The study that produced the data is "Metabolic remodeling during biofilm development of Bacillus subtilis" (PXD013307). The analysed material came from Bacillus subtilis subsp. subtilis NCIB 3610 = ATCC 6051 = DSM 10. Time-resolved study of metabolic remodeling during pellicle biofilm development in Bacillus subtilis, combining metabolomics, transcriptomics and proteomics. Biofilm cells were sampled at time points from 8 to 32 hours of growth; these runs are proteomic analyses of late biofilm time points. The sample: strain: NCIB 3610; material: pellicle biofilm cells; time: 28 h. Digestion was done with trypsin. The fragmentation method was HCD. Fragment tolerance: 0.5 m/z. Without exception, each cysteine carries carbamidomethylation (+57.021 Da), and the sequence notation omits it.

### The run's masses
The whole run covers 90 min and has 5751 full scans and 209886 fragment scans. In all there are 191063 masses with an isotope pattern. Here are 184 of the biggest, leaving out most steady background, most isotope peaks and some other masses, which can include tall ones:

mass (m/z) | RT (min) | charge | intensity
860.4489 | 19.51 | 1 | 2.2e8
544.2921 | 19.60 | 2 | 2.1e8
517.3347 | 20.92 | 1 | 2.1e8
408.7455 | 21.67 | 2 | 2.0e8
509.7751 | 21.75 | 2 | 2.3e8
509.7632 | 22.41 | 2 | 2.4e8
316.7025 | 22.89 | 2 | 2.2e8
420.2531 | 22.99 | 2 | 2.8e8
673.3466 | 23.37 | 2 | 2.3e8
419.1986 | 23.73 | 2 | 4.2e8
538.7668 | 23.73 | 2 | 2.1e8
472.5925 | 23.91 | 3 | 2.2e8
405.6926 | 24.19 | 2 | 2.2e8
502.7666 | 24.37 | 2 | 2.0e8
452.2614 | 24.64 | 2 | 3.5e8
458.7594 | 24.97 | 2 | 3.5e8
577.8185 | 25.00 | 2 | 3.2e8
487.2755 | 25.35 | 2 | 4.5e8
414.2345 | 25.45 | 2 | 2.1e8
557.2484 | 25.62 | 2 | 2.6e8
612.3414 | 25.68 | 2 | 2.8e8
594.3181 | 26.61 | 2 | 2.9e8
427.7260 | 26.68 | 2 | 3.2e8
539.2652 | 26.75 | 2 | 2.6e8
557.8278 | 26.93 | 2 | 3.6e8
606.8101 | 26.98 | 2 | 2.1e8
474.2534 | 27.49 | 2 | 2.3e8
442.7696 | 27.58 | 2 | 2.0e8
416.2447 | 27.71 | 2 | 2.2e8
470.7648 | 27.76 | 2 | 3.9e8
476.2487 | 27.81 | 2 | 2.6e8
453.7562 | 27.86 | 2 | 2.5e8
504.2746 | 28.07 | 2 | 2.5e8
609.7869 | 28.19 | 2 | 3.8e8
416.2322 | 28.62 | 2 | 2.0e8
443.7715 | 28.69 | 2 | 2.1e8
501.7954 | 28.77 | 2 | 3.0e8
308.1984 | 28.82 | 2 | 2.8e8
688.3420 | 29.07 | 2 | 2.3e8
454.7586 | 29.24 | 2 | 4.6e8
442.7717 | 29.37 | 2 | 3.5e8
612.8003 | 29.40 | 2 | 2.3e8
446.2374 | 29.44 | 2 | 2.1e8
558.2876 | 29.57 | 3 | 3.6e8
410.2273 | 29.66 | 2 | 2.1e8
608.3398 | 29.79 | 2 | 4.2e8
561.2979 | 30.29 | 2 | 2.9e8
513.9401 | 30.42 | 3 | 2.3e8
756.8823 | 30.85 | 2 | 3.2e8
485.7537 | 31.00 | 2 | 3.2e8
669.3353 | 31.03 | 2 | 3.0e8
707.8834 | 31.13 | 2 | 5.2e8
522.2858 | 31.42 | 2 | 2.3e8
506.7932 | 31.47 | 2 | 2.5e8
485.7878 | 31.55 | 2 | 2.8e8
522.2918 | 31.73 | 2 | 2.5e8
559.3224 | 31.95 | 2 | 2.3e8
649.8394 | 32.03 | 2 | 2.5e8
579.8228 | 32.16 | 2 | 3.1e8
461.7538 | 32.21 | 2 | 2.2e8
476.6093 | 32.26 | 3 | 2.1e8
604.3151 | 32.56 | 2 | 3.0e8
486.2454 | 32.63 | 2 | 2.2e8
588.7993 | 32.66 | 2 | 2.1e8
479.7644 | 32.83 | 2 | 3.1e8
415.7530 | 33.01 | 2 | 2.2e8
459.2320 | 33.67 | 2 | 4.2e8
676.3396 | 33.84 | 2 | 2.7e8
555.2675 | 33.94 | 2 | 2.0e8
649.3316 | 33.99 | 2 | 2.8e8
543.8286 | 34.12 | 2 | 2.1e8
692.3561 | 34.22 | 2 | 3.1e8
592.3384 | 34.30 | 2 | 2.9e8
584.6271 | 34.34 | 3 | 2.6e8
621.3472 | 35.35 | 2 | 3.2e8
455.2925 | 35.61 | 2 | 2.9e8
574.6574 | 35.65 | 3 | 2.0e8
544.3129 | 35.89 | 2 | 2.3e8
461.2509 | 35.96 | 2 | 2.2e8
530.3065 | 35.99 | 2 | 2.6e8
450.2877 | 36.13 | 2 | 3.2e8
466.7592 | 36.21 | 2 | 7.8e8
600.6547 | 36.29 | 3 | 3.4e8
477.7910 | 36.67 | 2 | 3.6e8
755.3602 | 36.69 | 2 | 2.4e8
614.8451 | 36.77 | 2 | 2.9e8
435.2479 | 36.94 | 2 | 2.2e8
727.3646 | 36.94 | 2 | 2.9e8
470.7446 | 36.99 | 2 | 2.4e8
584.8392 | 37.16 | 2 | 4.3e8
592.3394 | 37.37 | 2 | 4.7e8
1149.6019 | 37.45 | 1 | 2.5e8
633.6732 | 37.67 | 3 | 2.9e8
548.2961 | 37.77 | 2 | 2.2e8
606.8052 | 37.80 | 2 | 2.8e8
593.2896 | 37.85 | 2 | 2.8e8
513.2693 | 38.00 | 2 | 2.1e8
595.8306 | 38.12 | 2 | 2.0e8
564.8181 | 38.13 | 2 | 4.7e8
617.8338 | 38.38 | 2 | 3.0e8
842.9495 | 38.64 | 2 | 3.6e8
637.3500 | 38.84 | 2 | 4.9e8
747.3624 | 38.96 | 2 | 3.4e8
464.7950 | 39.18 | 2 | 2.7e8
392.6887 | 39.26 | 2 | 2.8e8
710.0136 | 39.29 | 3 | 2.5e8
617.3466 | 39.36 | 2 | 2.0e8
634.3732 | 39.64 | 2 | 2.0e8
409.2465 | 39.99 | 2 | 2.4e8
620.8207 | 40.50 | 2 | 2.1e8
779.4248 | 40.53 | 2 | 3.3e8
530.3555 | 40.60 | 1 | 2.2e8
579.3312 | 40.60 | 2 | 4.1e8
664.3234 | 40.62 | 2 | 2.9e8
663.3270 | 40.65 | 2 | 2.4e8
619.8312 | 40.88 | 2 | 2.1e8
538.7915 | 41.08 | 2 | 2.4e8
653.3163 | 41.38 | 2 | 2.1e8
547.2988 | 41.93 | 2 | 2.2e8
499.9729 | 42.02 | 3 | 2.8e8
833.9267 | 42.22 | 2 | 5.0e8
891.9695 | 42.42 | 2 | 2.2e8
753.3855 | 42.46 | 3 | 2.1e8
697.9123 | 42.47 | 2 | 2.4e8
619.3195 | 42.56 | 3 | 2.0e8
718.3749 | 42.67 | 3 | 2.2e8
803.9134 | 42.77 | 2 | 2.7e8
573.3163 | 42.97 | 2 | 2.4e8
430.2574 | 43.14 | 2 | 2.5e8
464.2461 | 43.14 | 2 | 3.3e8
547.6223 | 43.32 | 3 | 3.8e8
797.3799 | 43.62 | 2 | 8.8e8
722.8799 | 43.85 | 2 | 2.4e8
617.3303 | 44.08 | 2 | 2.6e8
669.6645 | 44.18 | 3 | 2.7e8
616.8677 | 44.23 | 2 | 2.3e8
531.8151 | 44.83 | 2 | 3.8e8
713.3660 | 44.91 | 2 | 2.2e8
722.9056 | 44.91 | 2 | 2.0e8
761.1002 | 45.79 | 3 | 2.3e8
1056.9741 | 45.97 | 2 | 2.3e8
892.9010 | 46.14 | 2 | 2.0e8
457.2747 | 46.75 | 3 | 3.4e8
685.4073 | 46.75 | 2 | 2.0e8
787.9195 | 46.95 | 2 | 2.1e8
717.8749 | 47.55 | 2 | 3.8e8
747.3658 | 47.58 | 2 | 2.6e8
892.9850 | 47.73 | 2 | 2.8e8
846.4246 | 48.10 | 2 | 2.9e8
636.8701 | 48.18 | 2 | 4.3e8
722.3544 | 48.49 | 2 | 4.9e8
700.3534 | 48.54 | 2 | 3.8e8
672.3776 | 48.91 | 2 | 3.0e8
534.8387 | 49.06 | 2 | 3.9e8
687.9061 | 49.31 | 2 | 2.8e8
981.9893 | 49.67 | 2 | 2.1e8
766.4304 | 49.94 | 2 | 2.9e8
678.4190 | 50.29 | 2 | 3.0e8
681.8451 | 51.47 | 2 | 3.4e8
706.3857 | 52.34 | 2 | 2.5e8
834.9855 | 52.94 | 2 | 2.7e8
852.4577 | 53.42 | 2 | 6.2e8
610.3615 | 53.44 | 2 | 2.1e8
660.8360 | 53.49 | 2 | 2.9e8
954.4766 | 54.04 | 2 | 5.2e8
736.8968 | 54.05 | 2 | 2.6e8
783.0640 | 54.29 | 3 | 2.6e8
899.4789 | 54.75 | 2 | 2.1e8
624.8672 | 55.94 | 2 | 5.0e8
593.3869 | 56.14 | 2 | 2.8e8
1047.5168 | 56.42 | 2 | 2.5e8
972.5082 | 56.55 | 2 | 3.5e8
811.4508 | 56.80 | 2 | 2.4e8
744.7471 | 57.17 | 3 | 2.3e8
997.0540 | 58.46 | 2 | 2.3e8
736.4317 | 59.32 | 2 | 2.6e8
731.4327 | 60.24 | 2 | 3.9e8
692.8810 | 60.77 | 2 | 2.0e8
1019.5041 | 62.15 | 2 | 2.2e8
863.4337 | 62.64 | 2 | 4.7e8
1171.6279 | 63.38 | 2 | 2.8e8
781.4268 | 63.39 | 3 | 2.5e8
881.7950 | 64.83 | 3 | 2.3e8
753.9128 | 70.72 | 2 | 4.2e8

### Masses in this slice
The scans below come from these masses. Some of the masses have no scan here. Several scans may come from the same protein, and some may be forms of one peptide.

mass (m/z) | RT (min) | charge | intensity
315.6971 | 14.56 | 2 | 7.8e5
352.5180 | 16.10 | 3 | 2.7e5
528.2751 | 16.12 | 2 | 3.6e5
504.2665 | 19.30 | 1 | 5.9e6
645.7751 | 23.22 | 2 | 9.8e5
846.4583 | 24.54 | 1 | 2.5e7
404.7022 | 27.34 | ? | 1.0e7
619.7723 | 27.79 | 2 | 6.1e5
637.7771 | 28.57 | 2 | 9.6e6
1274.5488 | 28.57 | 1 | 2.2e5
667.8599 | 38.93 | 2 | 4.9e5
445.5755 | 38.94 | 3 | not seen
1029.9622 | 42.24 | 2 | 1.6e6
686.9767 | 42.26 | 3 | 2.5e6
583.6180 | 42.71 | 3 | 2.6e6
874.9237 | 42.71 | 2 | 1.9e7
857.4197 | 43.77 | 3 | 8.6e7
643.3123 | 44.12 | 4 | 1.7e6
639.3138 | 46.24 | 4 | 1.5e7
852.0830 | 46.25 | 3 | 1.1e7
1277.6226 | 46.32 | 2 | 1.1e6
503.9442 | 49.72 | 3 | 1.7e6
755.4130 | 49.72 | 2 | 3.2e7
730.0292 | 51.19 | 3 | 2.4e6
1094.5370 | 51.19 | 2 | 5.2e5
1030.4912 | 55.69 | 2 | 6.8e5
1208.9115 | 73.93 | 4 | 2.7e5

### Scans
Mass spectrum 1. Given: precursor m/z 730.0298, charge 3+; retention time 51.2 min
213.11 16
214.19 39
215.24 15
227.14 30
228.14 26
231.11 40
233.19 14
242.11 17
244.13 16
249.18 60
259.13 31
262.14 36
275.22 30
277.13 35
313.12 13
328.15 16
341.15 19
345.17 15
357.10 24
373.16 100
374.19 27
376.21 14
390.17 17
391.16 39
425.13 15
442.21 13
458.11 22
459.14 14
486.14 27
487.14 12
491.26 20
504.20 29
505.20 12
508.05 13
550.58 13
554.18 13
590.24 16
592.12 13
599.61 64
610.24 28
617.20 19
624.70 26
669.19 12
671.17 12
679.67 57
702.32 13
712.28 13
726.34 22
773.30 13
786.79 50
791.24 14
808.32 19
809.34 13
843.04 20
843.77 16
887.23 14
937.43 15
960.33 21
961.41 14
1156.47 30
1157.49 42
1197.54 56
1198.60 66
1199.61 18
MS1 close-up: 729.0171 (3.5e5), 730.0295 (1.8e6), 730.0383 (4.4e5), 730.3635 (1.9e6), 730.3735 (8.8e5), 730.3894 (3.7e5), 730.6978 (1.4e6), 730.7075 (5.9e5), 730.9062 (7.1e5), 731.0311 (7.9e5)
Fragment annotation: 249.18 a2, 259.13 b2-H2O, 275.22 y2, 277.13 b2, 373.16 b3-H2O or y3-NH3, 390.17 y3, 391.16 b3, 491.26 y4, 504.20 b4, 505.20 b4 M+1, 590.24 y5 or y10-H2O^2, 599.61 y10^2, 679.67 y11^2, 786.79 y13^2, 808.32 y7, 843.04 y14^2, 937.43 y8, 1197.54 y10
Putative IDs: {"EFNLILTCPYESMVTDKK": "99%"}
From: Actin-like segregation protein (alfA, S5DTP8)

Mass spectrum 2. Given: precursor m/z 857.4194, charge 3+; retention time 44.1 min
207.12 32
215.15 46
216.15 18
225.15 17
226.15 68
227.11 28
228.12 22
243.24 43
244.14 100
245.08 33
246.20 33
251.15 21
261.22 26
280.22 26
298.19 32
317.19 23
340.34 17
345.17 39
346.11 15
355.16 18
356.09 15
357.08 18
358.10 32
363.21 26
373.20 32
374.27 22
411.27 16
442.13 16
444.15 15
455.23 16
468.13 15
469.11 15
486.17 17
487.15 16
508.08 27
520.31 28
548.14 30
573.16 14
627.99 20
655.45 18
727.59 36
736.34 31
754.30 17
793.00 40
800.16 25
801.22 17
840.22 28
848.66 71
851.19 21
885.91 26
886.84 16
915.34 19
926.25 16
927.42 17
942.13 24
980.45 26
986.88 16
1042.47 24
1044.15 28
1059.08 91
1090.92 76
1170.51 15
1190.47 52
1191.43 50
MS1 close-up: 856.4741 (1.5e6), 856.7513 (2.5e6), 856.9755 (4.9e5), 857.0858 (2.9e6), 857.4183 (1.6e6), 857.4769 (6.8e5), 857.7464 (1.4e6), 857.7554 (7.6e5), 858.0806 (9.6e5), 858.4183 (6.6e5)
Fragment annotation: 226.15 y3^2 or b3-H2O, 244.14 b3, 508.08 y4, 727.59 y18^3, 800.16 y6, 915.34 y7, 942.13 y15^2, 1042.47 y17^2, 1044.15 y8, 1090.92 y18^2, 1170.51 b11-H2O
Putative IDs: {"VGSFPSILHSYKPLEDYEGM(ox)ER": "90%"}
From: Actin-like segregation protein (alfA, S5DTP8)

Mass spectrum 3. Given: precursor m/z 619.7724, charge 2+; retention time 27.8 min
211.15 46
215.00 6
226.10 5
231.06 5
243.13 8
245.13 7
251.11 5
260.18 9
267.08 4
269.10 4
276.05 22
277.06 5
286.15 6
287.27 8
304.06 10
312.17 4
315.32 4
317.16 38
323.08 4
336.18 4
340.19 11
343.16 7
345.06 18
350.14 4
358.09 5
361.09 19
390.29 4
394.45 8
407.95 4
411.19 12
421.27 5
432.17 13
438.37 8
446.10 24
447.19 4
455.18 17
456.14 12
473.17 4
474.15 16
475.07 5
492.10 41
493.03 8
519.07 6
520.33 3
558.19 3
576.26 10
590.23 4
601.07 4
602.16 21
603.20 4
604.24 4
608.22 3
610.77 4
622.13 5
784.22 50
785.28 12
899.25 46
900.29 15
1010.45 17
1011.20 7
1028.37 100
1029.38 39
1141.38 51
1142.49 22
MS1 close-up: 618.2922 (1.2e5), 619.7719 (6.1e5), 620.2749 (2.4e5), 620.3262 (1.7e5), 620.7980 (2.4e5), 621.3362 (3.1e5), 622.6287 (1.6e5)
Fragment annotation: 211.15 b2, 286.15 y2-H2O, 304.06 y2, 312.17 a3, 323.08 b3-NH3, 340.19 b3, 455.18 b4, 474.15 y4-H2O, 492.10 y4, 493.03 y4 M+1, 590.23 a5, 604.24 y5-NH3, 610.77 prec-H2O^2, 784.22 y6, 785.28 y6 M+1, 899.25 y7, 900.29 y7 M+1, 1028.37 y8, 1029.38 y8 M+1, 1141.38 y9, 1142.49 y9 M+1
Putative IDs: {"PLEDYEGMER": "99%"}
From: Actin-like segregation protein (alfA, S5DTP8)

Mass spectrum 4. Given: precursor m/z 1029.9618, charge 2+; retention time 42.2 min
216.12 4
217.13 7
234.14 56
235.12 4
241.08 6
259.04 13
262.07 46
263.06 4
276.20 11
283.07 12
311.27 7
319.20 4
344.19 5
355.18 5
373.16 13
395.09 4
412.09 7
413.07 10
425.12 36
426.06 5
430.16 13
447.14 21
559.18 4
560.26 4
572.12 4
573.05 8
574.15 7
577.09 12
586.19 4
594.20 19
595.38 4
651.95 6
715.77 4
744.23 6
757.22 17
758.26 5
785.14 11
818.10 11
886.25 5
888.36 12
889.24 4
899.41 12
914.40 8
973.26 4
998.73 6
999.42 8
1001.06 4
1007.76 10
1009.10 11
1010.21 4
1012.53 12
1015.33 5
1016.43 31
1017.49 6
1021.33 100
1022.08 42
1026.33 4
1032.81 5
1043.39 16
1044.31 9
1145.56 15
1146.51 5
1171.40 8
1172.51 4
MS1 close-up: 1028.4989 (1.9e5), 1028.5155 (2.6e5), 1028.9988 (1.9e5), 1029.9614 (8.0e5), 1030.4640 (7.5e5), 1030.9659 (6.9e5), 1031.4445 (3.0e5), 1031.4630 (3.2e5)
Fragment annotation: 234.14 a2, 259.04 y2-NH3, 262.07 b2, 276.20 y2, 373.16 y3-NH3, 425.12 b3, 426.06 b3 M+1, 430.16 y4-NH3, 447.14 y4, 572.12 b4, 594.20 y5, 595.38 y5 M+1, 715.77 y11^2, 757.22 y6, 758.26 y6 M+1, 818.10 y13^2, 888.36 y7, 889.24 y7 M+1, 899.41 y14^2, 914.40 b7, 999.42 y8-NH3, 1016.43 y8, 1017.49 y8 M+1, 1021.33 prec-H2O^2, 1026.33 b8-NH3, 1043.39 b8, 1044.31 b8 M+1, 1145.56 y9, 1146.51 y9 M+1, 1171.40 b9, 1172.51 b9 M+1
Putative IDs: {"NFYFGREEQMYFGNTR": "99%"}
From: Actin-like segregation protein (alfA, S5DTP8)

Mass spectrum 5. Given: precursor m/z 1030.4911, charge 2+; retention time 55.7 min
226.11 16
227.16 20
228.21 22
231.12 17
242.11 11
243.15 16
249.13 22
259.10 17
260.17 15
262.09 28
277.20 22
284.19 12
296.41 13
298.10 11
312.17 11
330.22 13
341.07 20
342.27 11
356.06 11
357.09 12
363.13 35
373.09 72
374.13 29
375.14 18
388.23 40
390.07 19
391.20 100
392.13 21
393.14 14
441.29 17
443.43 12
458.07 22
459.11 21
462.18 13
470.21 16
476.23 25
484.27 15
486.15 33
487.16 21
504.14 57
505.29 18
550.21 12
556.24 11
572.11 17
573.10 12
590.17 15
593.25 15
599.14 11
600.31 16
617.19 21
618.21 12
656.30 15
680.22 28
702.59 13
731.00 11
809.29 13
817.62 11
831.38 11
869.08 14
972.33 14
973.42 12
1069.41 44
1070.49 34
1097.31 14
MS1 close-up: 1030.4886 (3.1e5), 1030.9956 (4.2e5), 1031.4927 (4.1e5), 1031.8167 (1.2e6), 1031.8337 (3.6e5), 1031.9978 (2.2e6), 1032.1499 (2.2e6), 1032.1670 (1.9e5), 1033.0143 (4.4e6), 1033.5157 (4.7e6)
Relative to scan 1, the neutral mass is about 128.10 Da lighter. Shared peaks include scan 1's b2, b3 and b4. Shifted by that mass: that scan's y3 to 262.09 (y2 here), y7 to 680.22 (y6 here), y8 to 809.29 (y7 here), y10 to 1069.41 (y9 here).
Fragment annotation: 249.13 a2, 259.10 b2-H2O, 262.09 y2, 277.20 b2, 363.13 y3 or a3, 373.09 b3-H2O, 391.20 b3, 392.13 b3 M+1, 462.18 y4, 476.23 a4, 486.15 b4-H2O, 504.14 b4, 505.29 b4 M+1, 593.25 y5, 600.31 b5-NH3, 617.19 b5, 680.22 y6, 809.29 y7, 831.38 b7, 972.33 y8, 1069.41 y9, 1070.49 y9 M+1
Putative IDs: {"EFNLILTCPYESMVTDK": "99%"}
From: Actin-like segregation protein (alfA, S5DTP8)

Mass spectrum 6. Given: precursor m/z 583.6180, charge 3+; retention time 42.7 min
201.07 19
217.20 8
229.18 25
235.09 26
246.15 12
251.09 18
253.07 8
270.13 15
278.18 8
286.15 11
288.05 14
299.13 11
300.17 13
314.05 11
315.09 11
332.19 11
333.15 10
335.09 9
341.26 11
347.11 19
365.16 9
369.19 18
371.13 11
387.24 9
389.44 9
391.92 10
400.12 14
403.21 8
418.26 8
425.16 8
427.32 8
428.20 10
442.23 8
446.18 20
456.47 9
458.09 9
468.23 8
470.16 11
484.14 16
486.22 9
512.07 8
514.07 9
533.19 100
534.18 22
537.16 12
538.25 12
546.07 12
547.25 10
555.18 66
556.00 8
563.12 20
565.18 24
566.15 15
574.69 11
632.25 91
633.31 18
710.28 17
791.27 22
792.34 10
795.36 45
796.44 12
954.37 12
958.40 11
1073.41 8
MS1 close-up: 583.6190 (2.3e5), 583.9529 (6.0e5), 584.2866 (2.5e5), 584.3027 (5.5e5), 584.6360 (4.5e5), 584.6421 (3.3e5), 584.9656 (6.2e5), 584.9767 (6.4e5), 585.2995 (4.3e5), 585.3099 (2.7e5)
Fragment annotation: 201.07 a2, 246.15 y2, 347.11 y3, 387.24 b7-H2O^2, 533.19 y5, 534.18 y5 M+1, 537.16 y9^2, 563.12 b5, 632.25 y6, 633.31 y6 M+1, 791.27 b7, 792.34 b7 M+1, 795.36 y7, 796.44 y7 M+1, 954.37 b8, 958.40 y8, 1073.41 y9
Putative IDs: {"VEYNGLDYYVGETVK": "99%"}
From: Actin-like segregation protein (alfA, S5DTP8)

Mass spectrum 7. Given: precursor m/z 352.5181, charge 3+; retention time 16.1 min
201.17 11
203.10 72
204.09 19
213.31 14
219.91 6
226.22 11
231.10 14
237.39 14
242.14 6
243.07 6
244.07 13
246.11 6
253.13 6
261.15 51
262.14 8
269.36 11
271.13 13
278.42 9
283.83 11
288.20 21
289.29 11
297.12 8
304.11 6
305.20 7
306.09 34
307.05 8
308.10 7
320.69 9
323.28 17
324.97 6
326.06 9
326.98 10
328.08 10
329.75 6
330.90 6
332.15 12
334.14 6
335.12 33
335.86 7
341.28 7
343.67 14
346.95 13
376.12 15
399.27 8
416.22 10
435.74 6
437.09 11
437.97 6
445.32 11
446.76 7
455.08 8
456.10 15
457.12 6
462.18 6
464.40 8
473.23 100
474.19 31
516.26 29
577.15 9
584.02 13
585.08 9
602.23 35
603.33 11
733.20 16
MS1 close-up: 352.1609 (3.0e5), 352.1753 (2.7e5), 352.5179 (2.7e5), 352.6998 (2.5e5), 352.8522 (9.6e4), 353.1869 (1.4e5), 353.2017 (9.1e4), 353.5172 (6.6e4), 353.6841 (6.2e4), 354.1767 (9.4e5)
Fragment annotation: 237.39 y4^2, 271.13 y2-NH3, 288.20 y2, 305.20 b3-H2O, 306.09 b3-NH3, 320.69 b6^2, 399.27 y3-NH3, 416.22 y3, 435.74 y7^2, 464.40 y8^2, 473.23 y4, 474.19 y4 M+1, 602.23 y5, 603.33 y5 M+1
Putative IDs: {"KGHMEGQIR": "99%"}
From: Actin-like segregation protein (alfA, S5DTP8)

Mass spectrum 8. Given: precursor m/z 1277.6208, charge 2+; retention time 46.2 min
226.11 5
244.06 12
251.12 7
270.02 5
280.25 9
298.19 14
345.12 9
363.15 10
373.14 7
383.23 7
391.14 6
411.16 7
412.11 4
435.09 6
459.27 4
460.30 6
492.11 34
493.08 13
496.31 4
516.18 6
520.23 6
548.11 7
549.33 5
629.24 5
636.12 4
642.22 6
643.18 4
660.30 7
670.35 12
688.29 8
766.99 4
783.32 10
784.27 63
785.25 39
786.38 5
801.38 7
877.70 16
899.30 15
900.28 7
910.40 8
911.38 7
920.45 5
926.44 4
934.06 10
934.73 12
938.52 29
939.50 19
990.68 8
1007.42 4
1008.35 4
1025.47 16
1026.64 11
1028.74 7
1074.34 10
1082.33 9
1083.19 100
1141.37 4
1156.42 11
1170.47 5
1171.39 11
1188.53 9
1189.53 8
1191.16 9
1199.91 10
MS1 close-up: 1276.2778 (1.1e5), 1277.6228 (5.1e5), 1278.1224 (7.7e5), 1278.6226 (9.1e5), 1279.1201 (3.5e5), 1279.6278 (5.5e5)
Against scan 2, this peptide measures about 16.01 Da lighter. Recurring here: scan 2's b3. Moved by the same mass, divided by the ion's charge: that scan's y4 to 492.11, y6 to 784.27, y7 to 899.30, y15^2 to 934.06.
Fragment annotation: 226.11 b3-H2O, 244.06 b3, 363.15 a4, 373.14 b4-H2O, 391.14 b4, 435.09 y3, 460.30 a5, 492.11 y4, 493.08 y4 M+1, 660.30 a7, 670.35 b7-H2O, 688.29 b7, 783.32 b8-H2O, 784.27 y6, 785.25 y6 M+1, 801.38 b8, 899.30 y7, 900.28 y7 M+1, 910.40 a9, 920.45 b9-H2O, 934.06 y15^2, 938.52 b9, 939.50 b9 M+1, 990.68 y16^2, 1007.42 b10-H2O, 1025.47 b10, 1026.64 b10 M+1, 1141.37 y9, 1170.47 b11-H2O, 1188.53 b11, 1189.53 b11 M+1
Putative IDs: {"VGSFPSILHSYKPLEDYEGMER": "99%"}
From: Actin-like segregation protein (alfA, S5DTP8)

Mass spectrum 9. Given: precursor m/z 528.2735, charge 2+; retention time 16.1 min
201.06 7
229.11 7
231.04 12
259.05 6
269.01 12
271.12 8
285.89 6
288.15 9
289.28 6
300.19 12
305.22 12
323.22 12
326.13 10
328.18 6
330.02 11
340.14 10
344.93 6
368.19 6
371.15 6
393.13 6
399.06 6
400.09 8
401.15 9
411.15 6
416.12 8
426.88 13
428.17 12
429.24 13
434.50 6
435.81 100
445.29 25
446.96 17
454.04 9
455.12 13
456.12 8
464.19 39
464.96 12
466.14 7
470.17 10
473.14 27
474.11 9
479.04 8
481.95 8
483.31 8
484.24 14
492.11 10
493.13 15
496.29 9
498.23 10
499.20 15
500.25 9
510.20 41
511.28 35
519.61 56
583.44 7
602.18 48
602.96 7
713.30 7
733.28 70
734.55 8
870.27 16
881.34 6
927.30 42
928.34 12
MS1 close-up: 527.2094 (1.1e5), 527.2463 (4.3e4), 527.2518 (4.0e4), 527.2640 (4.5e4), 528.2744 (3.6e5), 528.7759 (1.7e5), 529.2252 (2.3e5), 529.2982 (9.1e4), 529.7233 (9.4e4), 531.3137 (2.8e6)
The same neutral mass as scan 7, in a different charge state and at about the same time. The peaks in common include scan 7's y2, y3, y4, y5, y7^2 and y8^2.
Fragment annotation: 271.12 y2-NH3, 288.15 y2, 399.06 y3-NH3, 416.12 y3, 435.81 y7^2, 454.04 b4, 455.12 y4-H2O or y8-H2O^2, 464.19 y8^2, 473.14 y4, 474.11 y4 M+1, 519.61 prec-H2O^2, 602.18 y5, 733.28 y6, 870.27 y7, 881.34 b8, 927.30 y8, 928.34 y8 M+1
Putative IDs: {"KGHMEGQIR": "99%"}
From: Actin-like segregation protein (alfA, S5DTP8)

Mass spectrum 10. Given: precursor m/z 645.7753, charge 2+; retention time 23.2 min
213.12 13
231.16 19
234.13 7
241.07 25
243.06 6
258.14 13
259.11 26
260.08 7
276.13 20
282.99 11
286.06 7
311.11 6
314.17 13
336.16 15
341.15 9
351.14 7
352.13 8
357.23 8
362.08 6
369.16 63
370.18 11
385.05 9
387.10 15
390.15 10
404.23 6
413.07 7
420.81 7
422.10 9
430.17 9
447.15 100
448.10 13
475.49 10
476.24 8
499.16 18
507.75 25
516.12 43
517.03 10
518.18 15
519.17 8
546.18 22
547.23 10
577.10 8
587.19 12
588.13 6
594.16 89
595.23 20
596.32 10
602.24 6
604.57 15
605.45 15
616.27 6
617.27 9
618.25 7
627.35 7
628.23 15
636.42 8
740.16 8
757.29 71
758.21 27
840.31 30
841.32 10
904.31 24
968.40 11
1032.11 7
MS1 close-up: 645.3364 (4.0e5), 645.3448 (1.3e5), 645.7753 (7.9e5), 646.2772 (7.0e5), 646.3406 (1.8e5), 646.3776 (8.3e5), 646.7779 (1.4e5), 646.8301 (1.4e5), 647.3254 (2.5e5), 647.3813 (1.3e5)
Relative to scan 4, this peptide measures about 768.37 Da lighter. Recurring here: scan 4's y2, y4, y5 and y6.
Fragment annotation: 231.16 a2, 241.07 b2-H2O, 258.14 y2-H2O, 259.11 b2 or y2-NH3, 276.13 y2, 369.16 b3-H2O, 370.18 b3-H2O M+1, 387.10 b3, 390.15 y3, 430.17 y4-NH3, 447.15 y4, 448.10 y4 M+1, 516.12 b4-H2O, 594.16 y5, 595.23 y5 M+1, 757.29 y6, 758.21 y6 M+1, 904.31 y7
Putative IDs: {"EEQM(ox)YFGNTR": "99%"}
From: Actin-like segregation protein (alfA, S5DTP8)

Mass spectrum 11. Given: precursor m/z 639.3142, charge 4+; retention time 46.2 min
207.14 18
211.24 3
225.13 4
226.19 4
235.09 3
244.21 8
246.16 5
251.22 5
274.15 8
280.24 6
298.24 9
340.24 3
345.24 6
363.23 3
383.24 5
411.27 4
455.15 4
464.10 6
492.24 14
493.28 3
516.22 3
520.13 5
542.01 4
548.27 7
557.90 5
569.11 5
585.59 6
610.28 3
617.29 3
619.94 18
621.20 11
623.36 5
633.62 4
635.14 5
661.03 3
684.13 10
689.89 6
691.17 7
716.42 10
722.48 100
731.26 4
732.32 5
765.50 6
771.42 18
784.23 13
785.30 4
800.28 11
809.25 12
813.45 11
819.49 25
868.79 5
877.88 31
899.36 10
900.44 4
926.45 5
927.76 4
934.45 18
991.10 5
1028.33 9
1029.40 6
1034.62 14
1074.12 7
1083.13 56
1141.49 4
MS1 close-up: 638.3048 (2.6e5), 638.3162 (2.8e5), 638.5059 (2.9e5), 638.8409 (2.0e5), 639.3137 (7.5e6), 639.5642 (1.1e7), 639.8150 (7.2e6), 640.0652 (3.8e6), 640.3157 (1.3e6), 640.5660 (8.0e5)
The same neutral mass as scan 8, in a different charge state and at about the same time. Shared peaks include scan 8's b3, y4, y6, y7 and y9.
Fragment annotation: 226.19 b3-H2O, 244.21 b3, 492.24 y4, 493.28 y4 M+1, 619.94 y10^2, 621.20 y5, 722.48 y18^3, 771.42 y19^3, 784.23 y6, 785.30 y6 M+1, 809.25 y13^2, 877.88 y14^2, 899.36 y7, 900.44 y7 M+1, 1028.33 y8, 1029.40 y8 M+1, 1141.49 y9
Putative IDs: {"VGSFPSILHSYKPLEDYEGMER": "99%"}
From: Actin-like segregation protein (alfA, S5DTP8)

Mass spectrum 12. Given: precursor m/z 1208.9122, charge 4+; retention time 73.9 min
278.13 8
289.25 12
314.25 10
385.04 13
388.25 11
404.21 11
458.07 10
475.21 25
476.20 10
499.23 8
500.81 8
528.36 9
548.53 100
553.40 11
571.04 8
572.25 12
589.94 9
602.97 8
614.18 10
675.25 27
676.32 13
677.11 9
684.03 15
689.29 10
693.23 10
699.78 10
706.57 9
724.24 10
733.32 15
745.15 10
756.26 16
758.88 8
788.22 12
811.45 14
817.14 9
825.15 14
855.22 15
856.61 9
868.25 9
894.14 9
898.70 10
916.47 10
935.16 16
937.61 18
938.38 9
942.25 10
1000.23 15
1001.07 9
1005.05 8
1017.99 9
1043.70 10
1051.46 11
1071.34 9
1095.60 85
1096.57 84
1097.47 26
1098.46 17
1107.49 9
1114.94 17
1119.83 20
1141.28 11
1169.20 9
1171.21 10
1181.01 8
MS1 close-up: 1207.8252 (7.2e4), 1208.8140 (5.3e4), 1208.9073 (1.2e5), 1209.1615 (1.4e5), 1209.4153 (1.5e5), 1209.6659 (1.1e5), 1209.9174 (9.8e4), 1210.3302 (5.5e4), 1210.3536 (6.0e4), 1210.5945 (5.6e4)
Fragment annotation: none
Putative IDs: no peptide assigned

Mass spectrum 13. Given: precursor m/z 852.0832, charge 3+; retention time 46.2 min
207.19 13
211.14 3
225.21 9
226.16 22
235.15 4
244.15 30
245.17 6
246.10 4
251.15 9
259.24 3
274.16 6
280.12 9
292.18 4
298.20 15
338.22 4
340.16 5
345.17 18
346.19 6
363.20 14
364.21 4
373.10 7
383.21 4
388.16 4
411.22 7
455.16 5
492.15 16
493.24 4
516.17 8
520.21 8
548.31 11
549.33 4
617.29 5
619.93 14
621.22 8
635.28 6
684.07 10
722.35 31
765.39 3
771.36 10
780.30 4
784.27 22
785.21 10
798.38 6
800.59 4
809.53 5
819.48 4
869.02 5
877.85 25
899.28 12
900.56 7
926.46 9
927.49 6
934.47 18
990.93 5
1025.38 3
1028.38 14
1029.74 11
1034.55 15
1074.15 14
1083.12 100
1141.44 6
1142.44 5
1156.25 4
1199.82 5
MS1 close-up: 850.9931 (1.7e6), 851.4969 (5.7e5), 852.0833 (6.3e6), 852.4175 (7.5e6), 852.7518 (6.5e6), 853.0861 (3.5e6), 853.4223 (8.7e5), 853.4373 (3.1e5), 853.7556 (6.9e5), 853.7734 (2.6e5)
Same neutral mass as scan 11, at another charge and at about the same time. Shared peaks include scan 11's y6, y7, y8, y9, y10^2, y14^2, y18^3 and y19^3.
Fragment annotation: 226.16 b3-H2O, 244.15 b3, 363.20 a4, 373.10 b4-H2O, 492.15 y4, 493.24 y4 M+1, 619.93 y10^2, 621.22 y5, 722.35 y18^3, 765.39 y12^2, 771.36 y19^3, 784.27 y6, 785.21 y6 M+1, 877.85 y14^2, 899.28 y7, 1028.38 y8, 1141.44 y9, 1142.44 y9 M+1, 1156.25 y19^2
Putative IDs: {"VGSFPSILHSYKPLEDYEGMER": "99%"}
From: Actin-like segregation protein (alfA, S5DTP8)

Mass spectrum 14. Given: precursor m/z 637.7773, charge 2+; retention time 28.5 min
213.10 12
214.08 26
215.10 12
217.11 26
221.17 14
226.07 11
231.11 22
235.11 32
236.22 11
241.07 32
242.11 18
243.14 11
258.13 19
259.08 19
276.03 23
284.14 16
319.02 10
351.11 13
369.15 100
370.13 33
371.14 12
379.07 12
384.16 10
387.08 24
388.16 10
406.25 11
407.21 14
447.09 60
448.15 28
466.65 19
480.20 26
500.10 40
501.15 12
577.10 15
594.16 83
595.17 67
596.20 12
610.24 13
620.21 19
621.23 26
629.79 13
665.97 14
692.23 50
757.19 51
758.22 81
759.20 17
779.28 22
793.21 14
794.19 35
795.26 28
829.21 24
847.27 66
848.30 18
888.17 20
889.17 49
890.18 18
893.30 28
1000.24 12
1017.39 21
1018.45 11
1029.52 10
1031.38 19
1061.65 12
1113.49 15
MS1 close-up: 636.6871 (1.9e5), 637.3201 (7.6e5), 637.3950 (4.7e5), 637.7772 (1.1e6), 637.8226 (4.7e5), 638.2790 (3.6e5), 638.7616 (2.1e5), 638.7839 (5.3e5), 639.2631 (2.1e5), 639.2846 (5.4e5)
Relative to scan 10, this peptide measures about 16.00 Da lighter. The peaks in common include that scan's b3, y2, y4, y5 and y6. Moved by the same mass: scan 10's y7 to 888.17.
Fragment annotation: 259.08 b2 or y2-NH3, 276.03 y2, 379.07 y6^2, 387.08 b3, 447.09 y4, 500.10 b4-H2O, 501.15 b4-H2O M+1, 594.16 y5, 757.19 y6, 888.17 y7
Putative IDs: {"EEQMYFGNTR": "99%"}
From: Actin-like segregation protein (alfA, S5DTP8)

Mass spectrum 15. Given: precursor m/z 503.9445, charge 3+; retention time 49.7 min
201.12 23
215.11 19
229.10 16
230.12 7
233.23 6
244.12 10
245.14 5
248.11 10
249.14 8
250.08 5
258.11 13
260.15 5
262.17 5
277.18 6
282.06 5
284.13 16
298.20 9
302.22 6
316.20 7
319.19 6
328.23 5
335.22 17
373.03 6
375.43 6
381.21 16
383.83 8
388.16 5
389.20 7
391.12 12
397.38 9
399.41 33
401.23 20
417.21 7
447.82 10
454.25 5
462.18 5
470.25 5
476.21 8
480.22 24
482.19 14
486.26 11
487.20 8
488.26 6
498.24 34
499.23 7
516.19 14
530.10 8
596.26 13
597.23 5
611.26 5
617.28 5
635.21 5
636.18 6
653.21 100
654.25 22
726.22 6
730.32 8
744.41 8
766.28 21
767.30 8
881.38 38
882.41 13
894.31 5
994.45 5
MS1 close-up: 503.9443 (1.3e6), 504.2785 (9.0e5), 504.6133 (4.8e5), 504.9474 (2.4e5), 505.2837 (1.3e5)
Fragment annotation: 215.11 b2, 248.11 y2, 298.20 b3-H2O, 316.20 b3, 335.22 y3, 383.83 y7^2, 389.20 a4, 417.21 b4, 482.19 y4, 516.19 b5, 596.26 y5, 597.23 y5 M+1, 611.26 b6-H2O, 635.21 y6-H2O, 653.21 y6, 654.25 y6 M+1, 744.41 b7, 766.28 y7, 767.30 y7 M+1, 881.38 y8, 882.41 y8 M+1, 994.45 y9
Putative IDs: {"TLTTVIDIGNFSTK": "99%"}
From: Actin-like segregation protein (alfA, S5DTP8)

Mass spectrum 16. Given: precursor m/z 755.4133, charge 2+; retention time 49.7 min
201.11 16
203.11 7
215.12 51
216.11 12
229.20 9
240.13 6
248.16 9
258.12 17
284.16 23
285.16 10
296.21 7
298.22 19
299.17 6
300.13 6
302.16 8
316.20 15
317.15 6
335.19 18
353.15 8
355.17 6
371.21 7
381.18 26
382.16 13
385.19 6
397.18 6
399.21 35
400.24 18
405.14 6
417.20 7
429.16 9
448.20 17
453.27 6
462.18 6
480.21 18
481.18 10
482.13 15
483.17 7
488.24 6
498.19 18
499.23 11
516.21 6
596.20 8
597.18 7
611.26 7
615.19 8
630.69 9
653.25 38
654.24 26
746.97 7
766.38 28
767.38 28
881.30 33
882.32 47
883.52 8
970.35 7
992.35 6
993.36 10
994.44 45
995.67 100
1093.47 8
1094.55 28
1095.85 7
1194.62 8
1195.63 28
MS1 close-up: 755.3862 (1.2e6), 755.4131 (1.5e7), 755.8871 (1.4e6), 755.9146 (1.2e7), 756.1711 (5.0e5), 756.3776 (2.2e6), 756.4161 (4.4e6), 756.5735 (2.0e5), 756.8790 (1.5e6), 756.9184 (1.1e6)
Same neutral mass as scan 15, in a different charge state and at about the same time. The peaks in common include scan 15's y2, y3, y4, y5, y6, y7, y8 and y9.
Fragment annotation: 215.12 b2, 248.16 y2, 298.22 b3-H2O, 316.20 b3, 335.19 y3, 399.21 b4-H2O, 417.20 b4, 482.13 y4, 488.24 a5, 498.19 b5-H2O or y9^2, 516.21 b5, 596.20 y5, 611.26 b6-H2O, 653.25 y6, 766.38 y7, 881.30 y8, 994.44 y9, 1093.47 y10, 1194.62 y11
Putative IDs: {"TLTTVIDIGNFSTK": "99%"}
From: Actin-like segregation protein (alfA, S5DTP8)

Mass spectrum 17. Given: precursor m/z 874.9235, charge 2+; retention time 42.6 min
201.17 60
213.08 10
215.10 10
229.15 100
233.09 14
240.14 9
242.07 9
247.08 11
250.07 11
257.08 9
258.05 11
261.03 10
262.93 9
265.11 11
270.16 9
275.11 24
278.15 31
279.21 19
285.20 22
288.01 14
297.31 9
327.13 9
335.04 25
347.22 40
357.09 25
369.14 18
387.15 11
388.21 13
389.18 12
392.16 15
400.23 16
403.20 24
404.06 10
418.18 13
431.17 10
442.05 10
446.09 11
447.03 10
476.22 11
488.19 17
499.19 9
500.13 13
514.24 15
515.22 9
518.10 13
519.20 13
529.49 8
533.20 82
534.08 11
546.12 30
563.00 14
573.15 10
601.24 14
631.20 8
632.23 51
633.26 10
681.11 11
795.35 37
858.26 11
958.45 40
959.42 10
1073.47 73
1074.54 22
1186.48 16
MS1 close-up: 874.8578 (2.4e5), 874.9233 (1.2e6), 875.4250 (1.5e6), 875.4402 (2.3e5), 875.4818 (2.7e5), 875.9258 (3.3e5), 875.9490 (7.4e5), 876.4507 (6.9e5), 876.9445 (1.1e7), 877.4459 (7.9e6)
The same neutral mass as scan 6, at another charge and at about the same time. The peaks in common include that scan's y3, y5, y6, y7, y8 and y9.
Fragment annotation: 201.17 a2, 229.15 b2, 347.22 y3, 392.16 b3, 476.22 y4, 488.19 b4-H2O, 533.20 y5, 534.08 y5 M+1, 546.12 b5-NH3, 632.23 y6, 633.26 y6 M+1, 795.35 y7, 958.45 y8, 959.42 y8 M+1, 1073.47 y9, 1074.54 y9 M+1, 1186.48 y10
Putative IDs: {"VEYNGLDYYVGETVK": "99%"}
From: Actin-like segregation protein (alfA, S5DTP8)

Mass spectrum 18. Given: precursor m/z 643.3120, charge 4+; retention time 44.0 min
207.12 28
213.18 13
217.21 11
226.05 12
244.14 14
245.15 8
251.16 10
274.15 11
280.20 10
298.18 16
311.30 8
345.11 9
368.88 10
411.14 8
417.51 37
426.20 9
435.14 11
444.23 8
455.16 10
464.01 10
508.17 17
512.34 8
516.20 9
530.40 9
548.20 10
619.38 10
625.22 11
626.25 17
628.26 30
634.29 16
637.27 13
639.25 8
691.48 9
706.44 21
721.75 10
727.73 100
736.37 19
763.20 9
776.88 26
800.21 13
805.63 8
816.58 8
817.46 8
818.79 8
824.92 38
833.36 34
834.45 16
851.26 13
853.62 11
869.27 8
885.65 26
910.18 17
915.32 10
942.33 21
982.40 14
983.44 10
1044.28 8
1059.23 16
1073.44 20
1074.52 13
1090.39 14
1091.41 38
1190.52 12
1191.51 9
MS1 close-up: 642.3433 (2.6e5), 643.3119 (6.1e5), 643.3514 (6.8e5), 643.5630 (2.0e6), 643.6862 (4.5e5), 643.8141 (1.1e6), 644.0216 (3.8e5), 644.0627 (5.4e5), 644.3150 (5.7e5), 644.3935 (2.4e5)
Same neutral mass as scan 2, at another charge and at about the same time. The peaks in common include that scan's b3, y4, y6, y7, y8, y15^2 and y18^3.
Fragment annotation: 226.05 b3-H2O or y3^2, 244.14 b3, 508.17 y4, 516.20 y12^3, 628.26 y15^3 or y10^2, 637.27 y5, 727.73 y18^3, 800.21 y6, 805.63 y20^3, 885.65 y14^2, 915.32 y7, 942.33 y15^2, 1044.28 y8, 1090.39 y18^2
Putative IDs: {"VGSFPSILHSYKPLEDYEGM(ox)ER": "99%"}
From: Actin-like segregation protein (alfA, S5DTP8)

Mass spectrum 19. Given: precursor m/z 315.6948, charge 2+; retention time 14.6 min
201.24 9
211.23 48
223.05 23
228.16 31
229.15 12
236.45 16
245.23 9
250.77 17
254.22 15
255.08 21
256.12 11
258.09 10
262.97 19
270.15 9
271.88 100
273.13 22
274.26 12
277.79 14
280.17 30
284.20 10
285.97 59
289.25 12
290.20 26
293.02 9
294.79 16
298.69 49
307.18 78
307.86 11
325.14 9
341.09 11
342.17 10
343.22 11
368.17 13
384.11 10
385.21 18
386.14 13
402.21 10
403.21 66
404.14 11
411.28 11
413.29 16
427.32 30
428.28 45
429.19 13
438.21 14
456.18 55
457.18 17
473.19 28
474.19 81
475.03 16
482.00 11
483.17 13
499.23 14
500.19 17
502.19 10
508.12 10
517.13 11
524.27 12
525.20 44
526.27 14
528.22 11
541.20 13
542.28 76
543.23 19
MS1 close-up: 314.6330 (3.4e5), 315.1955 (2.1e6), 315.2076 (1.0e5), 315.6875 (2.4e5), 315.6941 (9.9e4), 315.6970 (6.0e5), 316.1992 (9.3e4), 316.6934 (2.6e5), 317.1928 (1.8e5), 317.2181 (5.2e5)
Fragment annotation: none
Putative IDs: none found

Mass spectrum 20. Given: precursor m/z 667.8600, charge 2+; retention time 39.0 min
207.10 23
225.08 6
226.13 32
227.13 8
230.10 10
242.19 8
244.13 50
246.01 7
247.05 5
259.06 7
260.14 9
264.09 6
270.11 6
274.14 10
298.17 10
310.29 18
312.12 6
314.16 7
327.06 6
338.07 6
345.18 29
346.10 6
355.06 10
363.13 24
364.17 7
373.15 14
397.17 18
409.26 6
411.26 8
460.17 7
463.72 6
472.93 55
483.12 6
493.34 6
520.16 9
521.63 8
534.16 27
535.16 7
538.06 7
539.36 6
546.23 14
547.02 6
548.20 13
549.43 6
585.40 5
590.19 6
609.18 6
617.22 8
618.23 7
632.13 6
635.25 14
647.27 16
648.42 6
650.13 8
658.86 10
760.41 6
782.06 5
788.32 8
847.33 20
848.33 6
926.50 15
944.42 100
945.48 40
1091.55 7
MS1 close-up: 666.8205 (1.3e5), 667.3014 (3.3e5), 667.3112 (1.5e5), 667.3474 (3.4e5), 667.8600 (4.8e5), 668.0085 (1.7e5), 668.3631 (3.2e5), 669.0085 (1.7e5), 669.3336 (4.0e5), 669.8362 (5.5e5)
Fragment annotation: 226.13 b3-H2O, 244.13 b3, 310.29 y2, 363.13 a4, 373.15 b4-H2O, 397.17 y3, 460.17 a5, 472.93 y8^2, 534.16 y4, 535.16 y4 M+1, 546.23 y9^2, 647.27 y5, 648.42 y5 M+1, 658.86 prec-H2O^2, 760.41 y6, 847.33 y7, 848.33 y7 M+1, 926.50 y8-H2O, 944.42 y8, 945.48 y8 M+1, 1091.55 y9
Putative IDs: {"VGSFPSILHSYK": "99%"}
From: Actin-like segregation protein (alfA, S5DTP8)

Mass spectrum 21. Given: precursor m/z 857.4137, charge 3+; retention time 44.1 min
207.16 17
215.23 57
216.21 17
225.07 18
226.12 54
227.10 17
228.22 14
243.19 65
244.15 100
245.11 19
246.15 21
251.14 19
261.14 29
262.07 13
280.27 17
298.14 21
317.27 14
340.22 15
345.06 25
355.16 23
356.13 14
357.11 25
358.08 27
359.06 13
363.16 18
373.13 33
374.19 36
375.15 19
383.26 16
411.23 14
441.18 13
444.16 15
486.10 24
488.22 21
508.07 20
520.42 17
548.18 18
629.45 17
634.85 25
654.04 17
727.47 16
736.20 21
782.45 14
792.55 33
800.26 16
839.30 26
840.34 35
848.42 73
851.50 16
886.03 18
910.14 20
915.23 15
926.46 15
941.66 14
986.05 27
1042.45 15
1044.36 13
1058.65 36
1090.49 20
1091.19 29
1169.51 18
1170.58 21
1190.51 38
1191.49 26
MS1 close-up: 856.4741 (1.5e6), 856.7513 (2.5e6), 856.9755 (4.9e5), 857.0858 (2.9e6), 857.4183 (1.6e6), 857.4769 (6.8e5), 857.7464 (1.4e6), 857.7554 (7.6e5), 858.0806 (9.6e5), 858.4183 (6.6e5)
The same neutral mass as scan 18, at another charge and at about the same time. Recurring here: that scan's b3, y4, y6, y7, y8 and y18^2.
Fragment annotation: 226.12 b3-H2O or y3^2, 244.15 b3, 373.13 b4-H2O, 488.22 b5, 508.07 y4, 800.26 y6, 851.50 prec-H2O^3, 915.23 y7, 1042.45 y17^2, 1044.36 y8, 1090.49 y18^2
Putative IDs: {"VGSFPSILHSYKPLEDYEGM(ox)ER": "90%"}
From: Actin-like segregation protein (alfA, S5DTP8)

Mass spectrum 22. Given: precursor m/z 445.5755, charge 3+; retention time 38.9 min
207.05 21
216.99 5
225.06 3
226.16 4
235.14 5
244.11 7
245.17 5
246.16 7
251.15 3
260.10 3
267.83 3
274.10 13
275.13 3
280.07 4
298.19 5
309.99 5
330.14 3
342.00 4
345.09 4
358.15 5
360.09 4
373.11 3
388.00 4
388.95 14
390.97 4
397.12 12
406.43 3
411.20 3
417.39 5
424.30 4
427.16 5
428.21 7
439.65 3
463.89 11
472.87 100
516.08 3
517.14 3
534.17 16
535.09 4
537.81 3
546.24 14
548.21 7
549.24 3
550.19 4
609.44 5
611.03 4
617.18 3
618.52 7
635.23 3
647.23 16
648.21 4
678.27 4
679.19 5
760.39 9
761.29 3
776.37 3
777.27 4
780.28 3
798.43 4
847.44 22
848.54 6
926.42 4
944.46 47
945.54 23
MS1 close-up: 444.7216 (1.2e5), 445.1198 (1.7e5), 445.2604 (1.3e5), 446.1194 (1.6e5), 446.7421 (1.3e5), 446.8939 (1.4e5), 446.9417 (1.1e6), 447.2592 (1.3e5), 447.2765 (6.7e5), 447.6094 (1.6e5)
Same neutral mass as scan 20, in a different charge state and at about the same time. Shared peaks include that scan's y3, y4, y5, y6, y7, y8, y8^2 and y9^2.
Fragment annotation: 244.11 b3, 373.11 b4-H2O, 397.12 y3, 424.30 y7^2, 463.89 y8-H2O^2, 472.87 y8^2, 534.17 y4, 535.09 y4 M+1, 546.24 y9^2, 647.23 y5, 648.21 y5 M+1, 760.39 y6, 761.29 y6 M+1, 847.44 y7, 848.54 y7 M+1, 944.46 y8, 945.54 y8 M+1
Putative IDs: {"VGSFPSILHSYK": "99%"}
From: Actin-like segregation protein (alfA, S5DTP8)

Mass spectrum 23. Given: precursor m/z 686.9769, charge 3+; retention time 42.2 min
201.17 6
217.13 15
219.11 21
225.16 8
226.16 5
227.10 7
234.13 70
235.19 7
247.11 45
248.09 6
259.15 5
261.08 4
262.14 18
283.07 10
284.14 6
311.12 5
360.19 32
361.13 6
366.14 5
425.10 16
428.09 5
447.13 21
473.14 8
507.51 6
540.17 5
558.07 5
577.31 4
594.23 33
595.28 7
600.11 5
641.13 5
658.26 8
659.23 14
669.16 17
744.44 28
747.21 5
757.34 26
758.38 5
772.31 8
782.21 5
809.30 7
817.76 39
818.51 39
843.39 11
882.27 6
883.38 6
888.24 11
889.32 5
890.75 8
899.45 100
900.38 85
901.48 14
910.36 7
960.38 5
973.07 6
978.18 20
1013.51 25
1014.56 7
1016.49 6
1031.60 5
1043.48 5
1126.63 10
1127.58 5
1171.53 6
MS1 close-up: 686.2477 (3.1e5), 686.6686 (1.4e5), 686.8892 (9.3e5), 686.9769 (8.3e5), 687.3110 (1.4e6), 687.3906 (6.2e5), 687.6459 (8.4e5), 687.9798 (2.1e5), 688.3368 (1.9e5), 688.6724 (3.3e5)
The same neutral mass as scan 4, in a different charge state and at about the same time. The peaks in common include scan 4's b9, y4, y5, y6, y7, y8, y13^2 and y14^2.
Fragment annotation: 234.13 a2, 259.15 y2-NH3, 262.14 b2, 425.10 b3, 447.13 y4, 594.23 y5, 595.28 y5 M+1, 744.44 y12^2, 757.34 y6, 758.38 y6 M+1, 817.76 y13^2, 888.24 y7, 889.32 y7 M+1, 899.45 y14^2, 973.07 y15^2, 1016.49 y8, 1043.48 b8, 1171.53 b9
Putative IDs: {"NFYFGREEQMYFGNTR": "99%"}
From: Actin-like segregation protein (alfA, S5DTP8)

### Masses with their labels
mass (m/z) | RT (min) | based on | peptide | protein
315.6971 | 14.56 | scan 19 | unknown | -
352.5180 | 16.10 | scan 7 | KGHMEGQIR | alfA
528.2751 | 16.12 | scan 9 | KGHMEGQIR | alfA
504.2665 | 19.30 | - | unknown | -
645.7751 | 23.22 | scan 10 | EEQM(ox)YFGNTR | alfA
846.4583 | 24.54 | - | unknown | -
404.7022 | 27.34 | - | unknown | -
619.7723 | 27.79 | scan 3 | PLEDYEGMER | alfA
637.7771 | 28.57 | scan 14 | EEQMYFGNTR | alfA
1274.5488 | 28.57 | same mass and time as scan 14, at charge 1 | EEQMYFGNTR | alfA
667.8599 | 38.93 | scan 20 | VGSFPSILHSYK | alfA
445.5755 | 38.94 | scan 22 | VGSFPSILHSYK | alfA
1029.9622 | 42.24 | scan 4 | NFYFGREEQMYFGNTR | alfA
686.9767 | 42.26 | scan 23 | NFYFGREEQMYFGNTR | alfA
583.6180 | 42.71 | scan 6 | VEYNGLDYYVGETVK | alfA
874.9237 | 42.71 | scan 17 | VEYNGLDYYVGETVK | alfA
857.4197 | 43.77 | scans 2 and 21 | VGSFPSILHSYKPLEDYEGM(ox)ER | alfA
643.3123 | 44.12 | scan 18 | VGSFPSILHSYKPLEDYEGM(ox)ER | alfA
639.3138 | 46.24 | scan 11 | VGSFPSILHSYKPLEDYEGMER | alfA
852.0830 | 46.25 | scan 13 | VGSFPSILHSYKPLEDYEGMER | alfA
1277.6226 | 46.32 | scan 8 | VGSFPSILHSYKPLEDYEGMER | alfA
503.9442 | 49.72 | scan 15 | TLTTVIDIGNFSTK | alfA
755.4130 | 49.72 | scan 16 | TLTTVIDIGNFSTK | alfA
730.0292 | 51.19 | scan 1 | EFNLILTCPYESMVTDKK | alfA
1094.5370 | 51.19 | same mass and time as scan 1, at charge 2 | EFNLILTCPYESMVTDKK | alfA
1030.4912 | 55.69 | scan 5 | EFNLILTCPYESMVTDK | alfA
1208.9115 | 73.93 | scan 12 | unknown | -

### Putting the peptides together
- Scans 1, 2, 3, 4, 5, 6, 7, 8, 9, 10, 11, 13, 14, 15, 16, 17, 18, 20, 21, 22 and 23: 10 peptides of Actin-like segregation protein (alfA, S5DTP8). These scans cover residues 2-15, 26-87 and 103-120 of its 275 residues.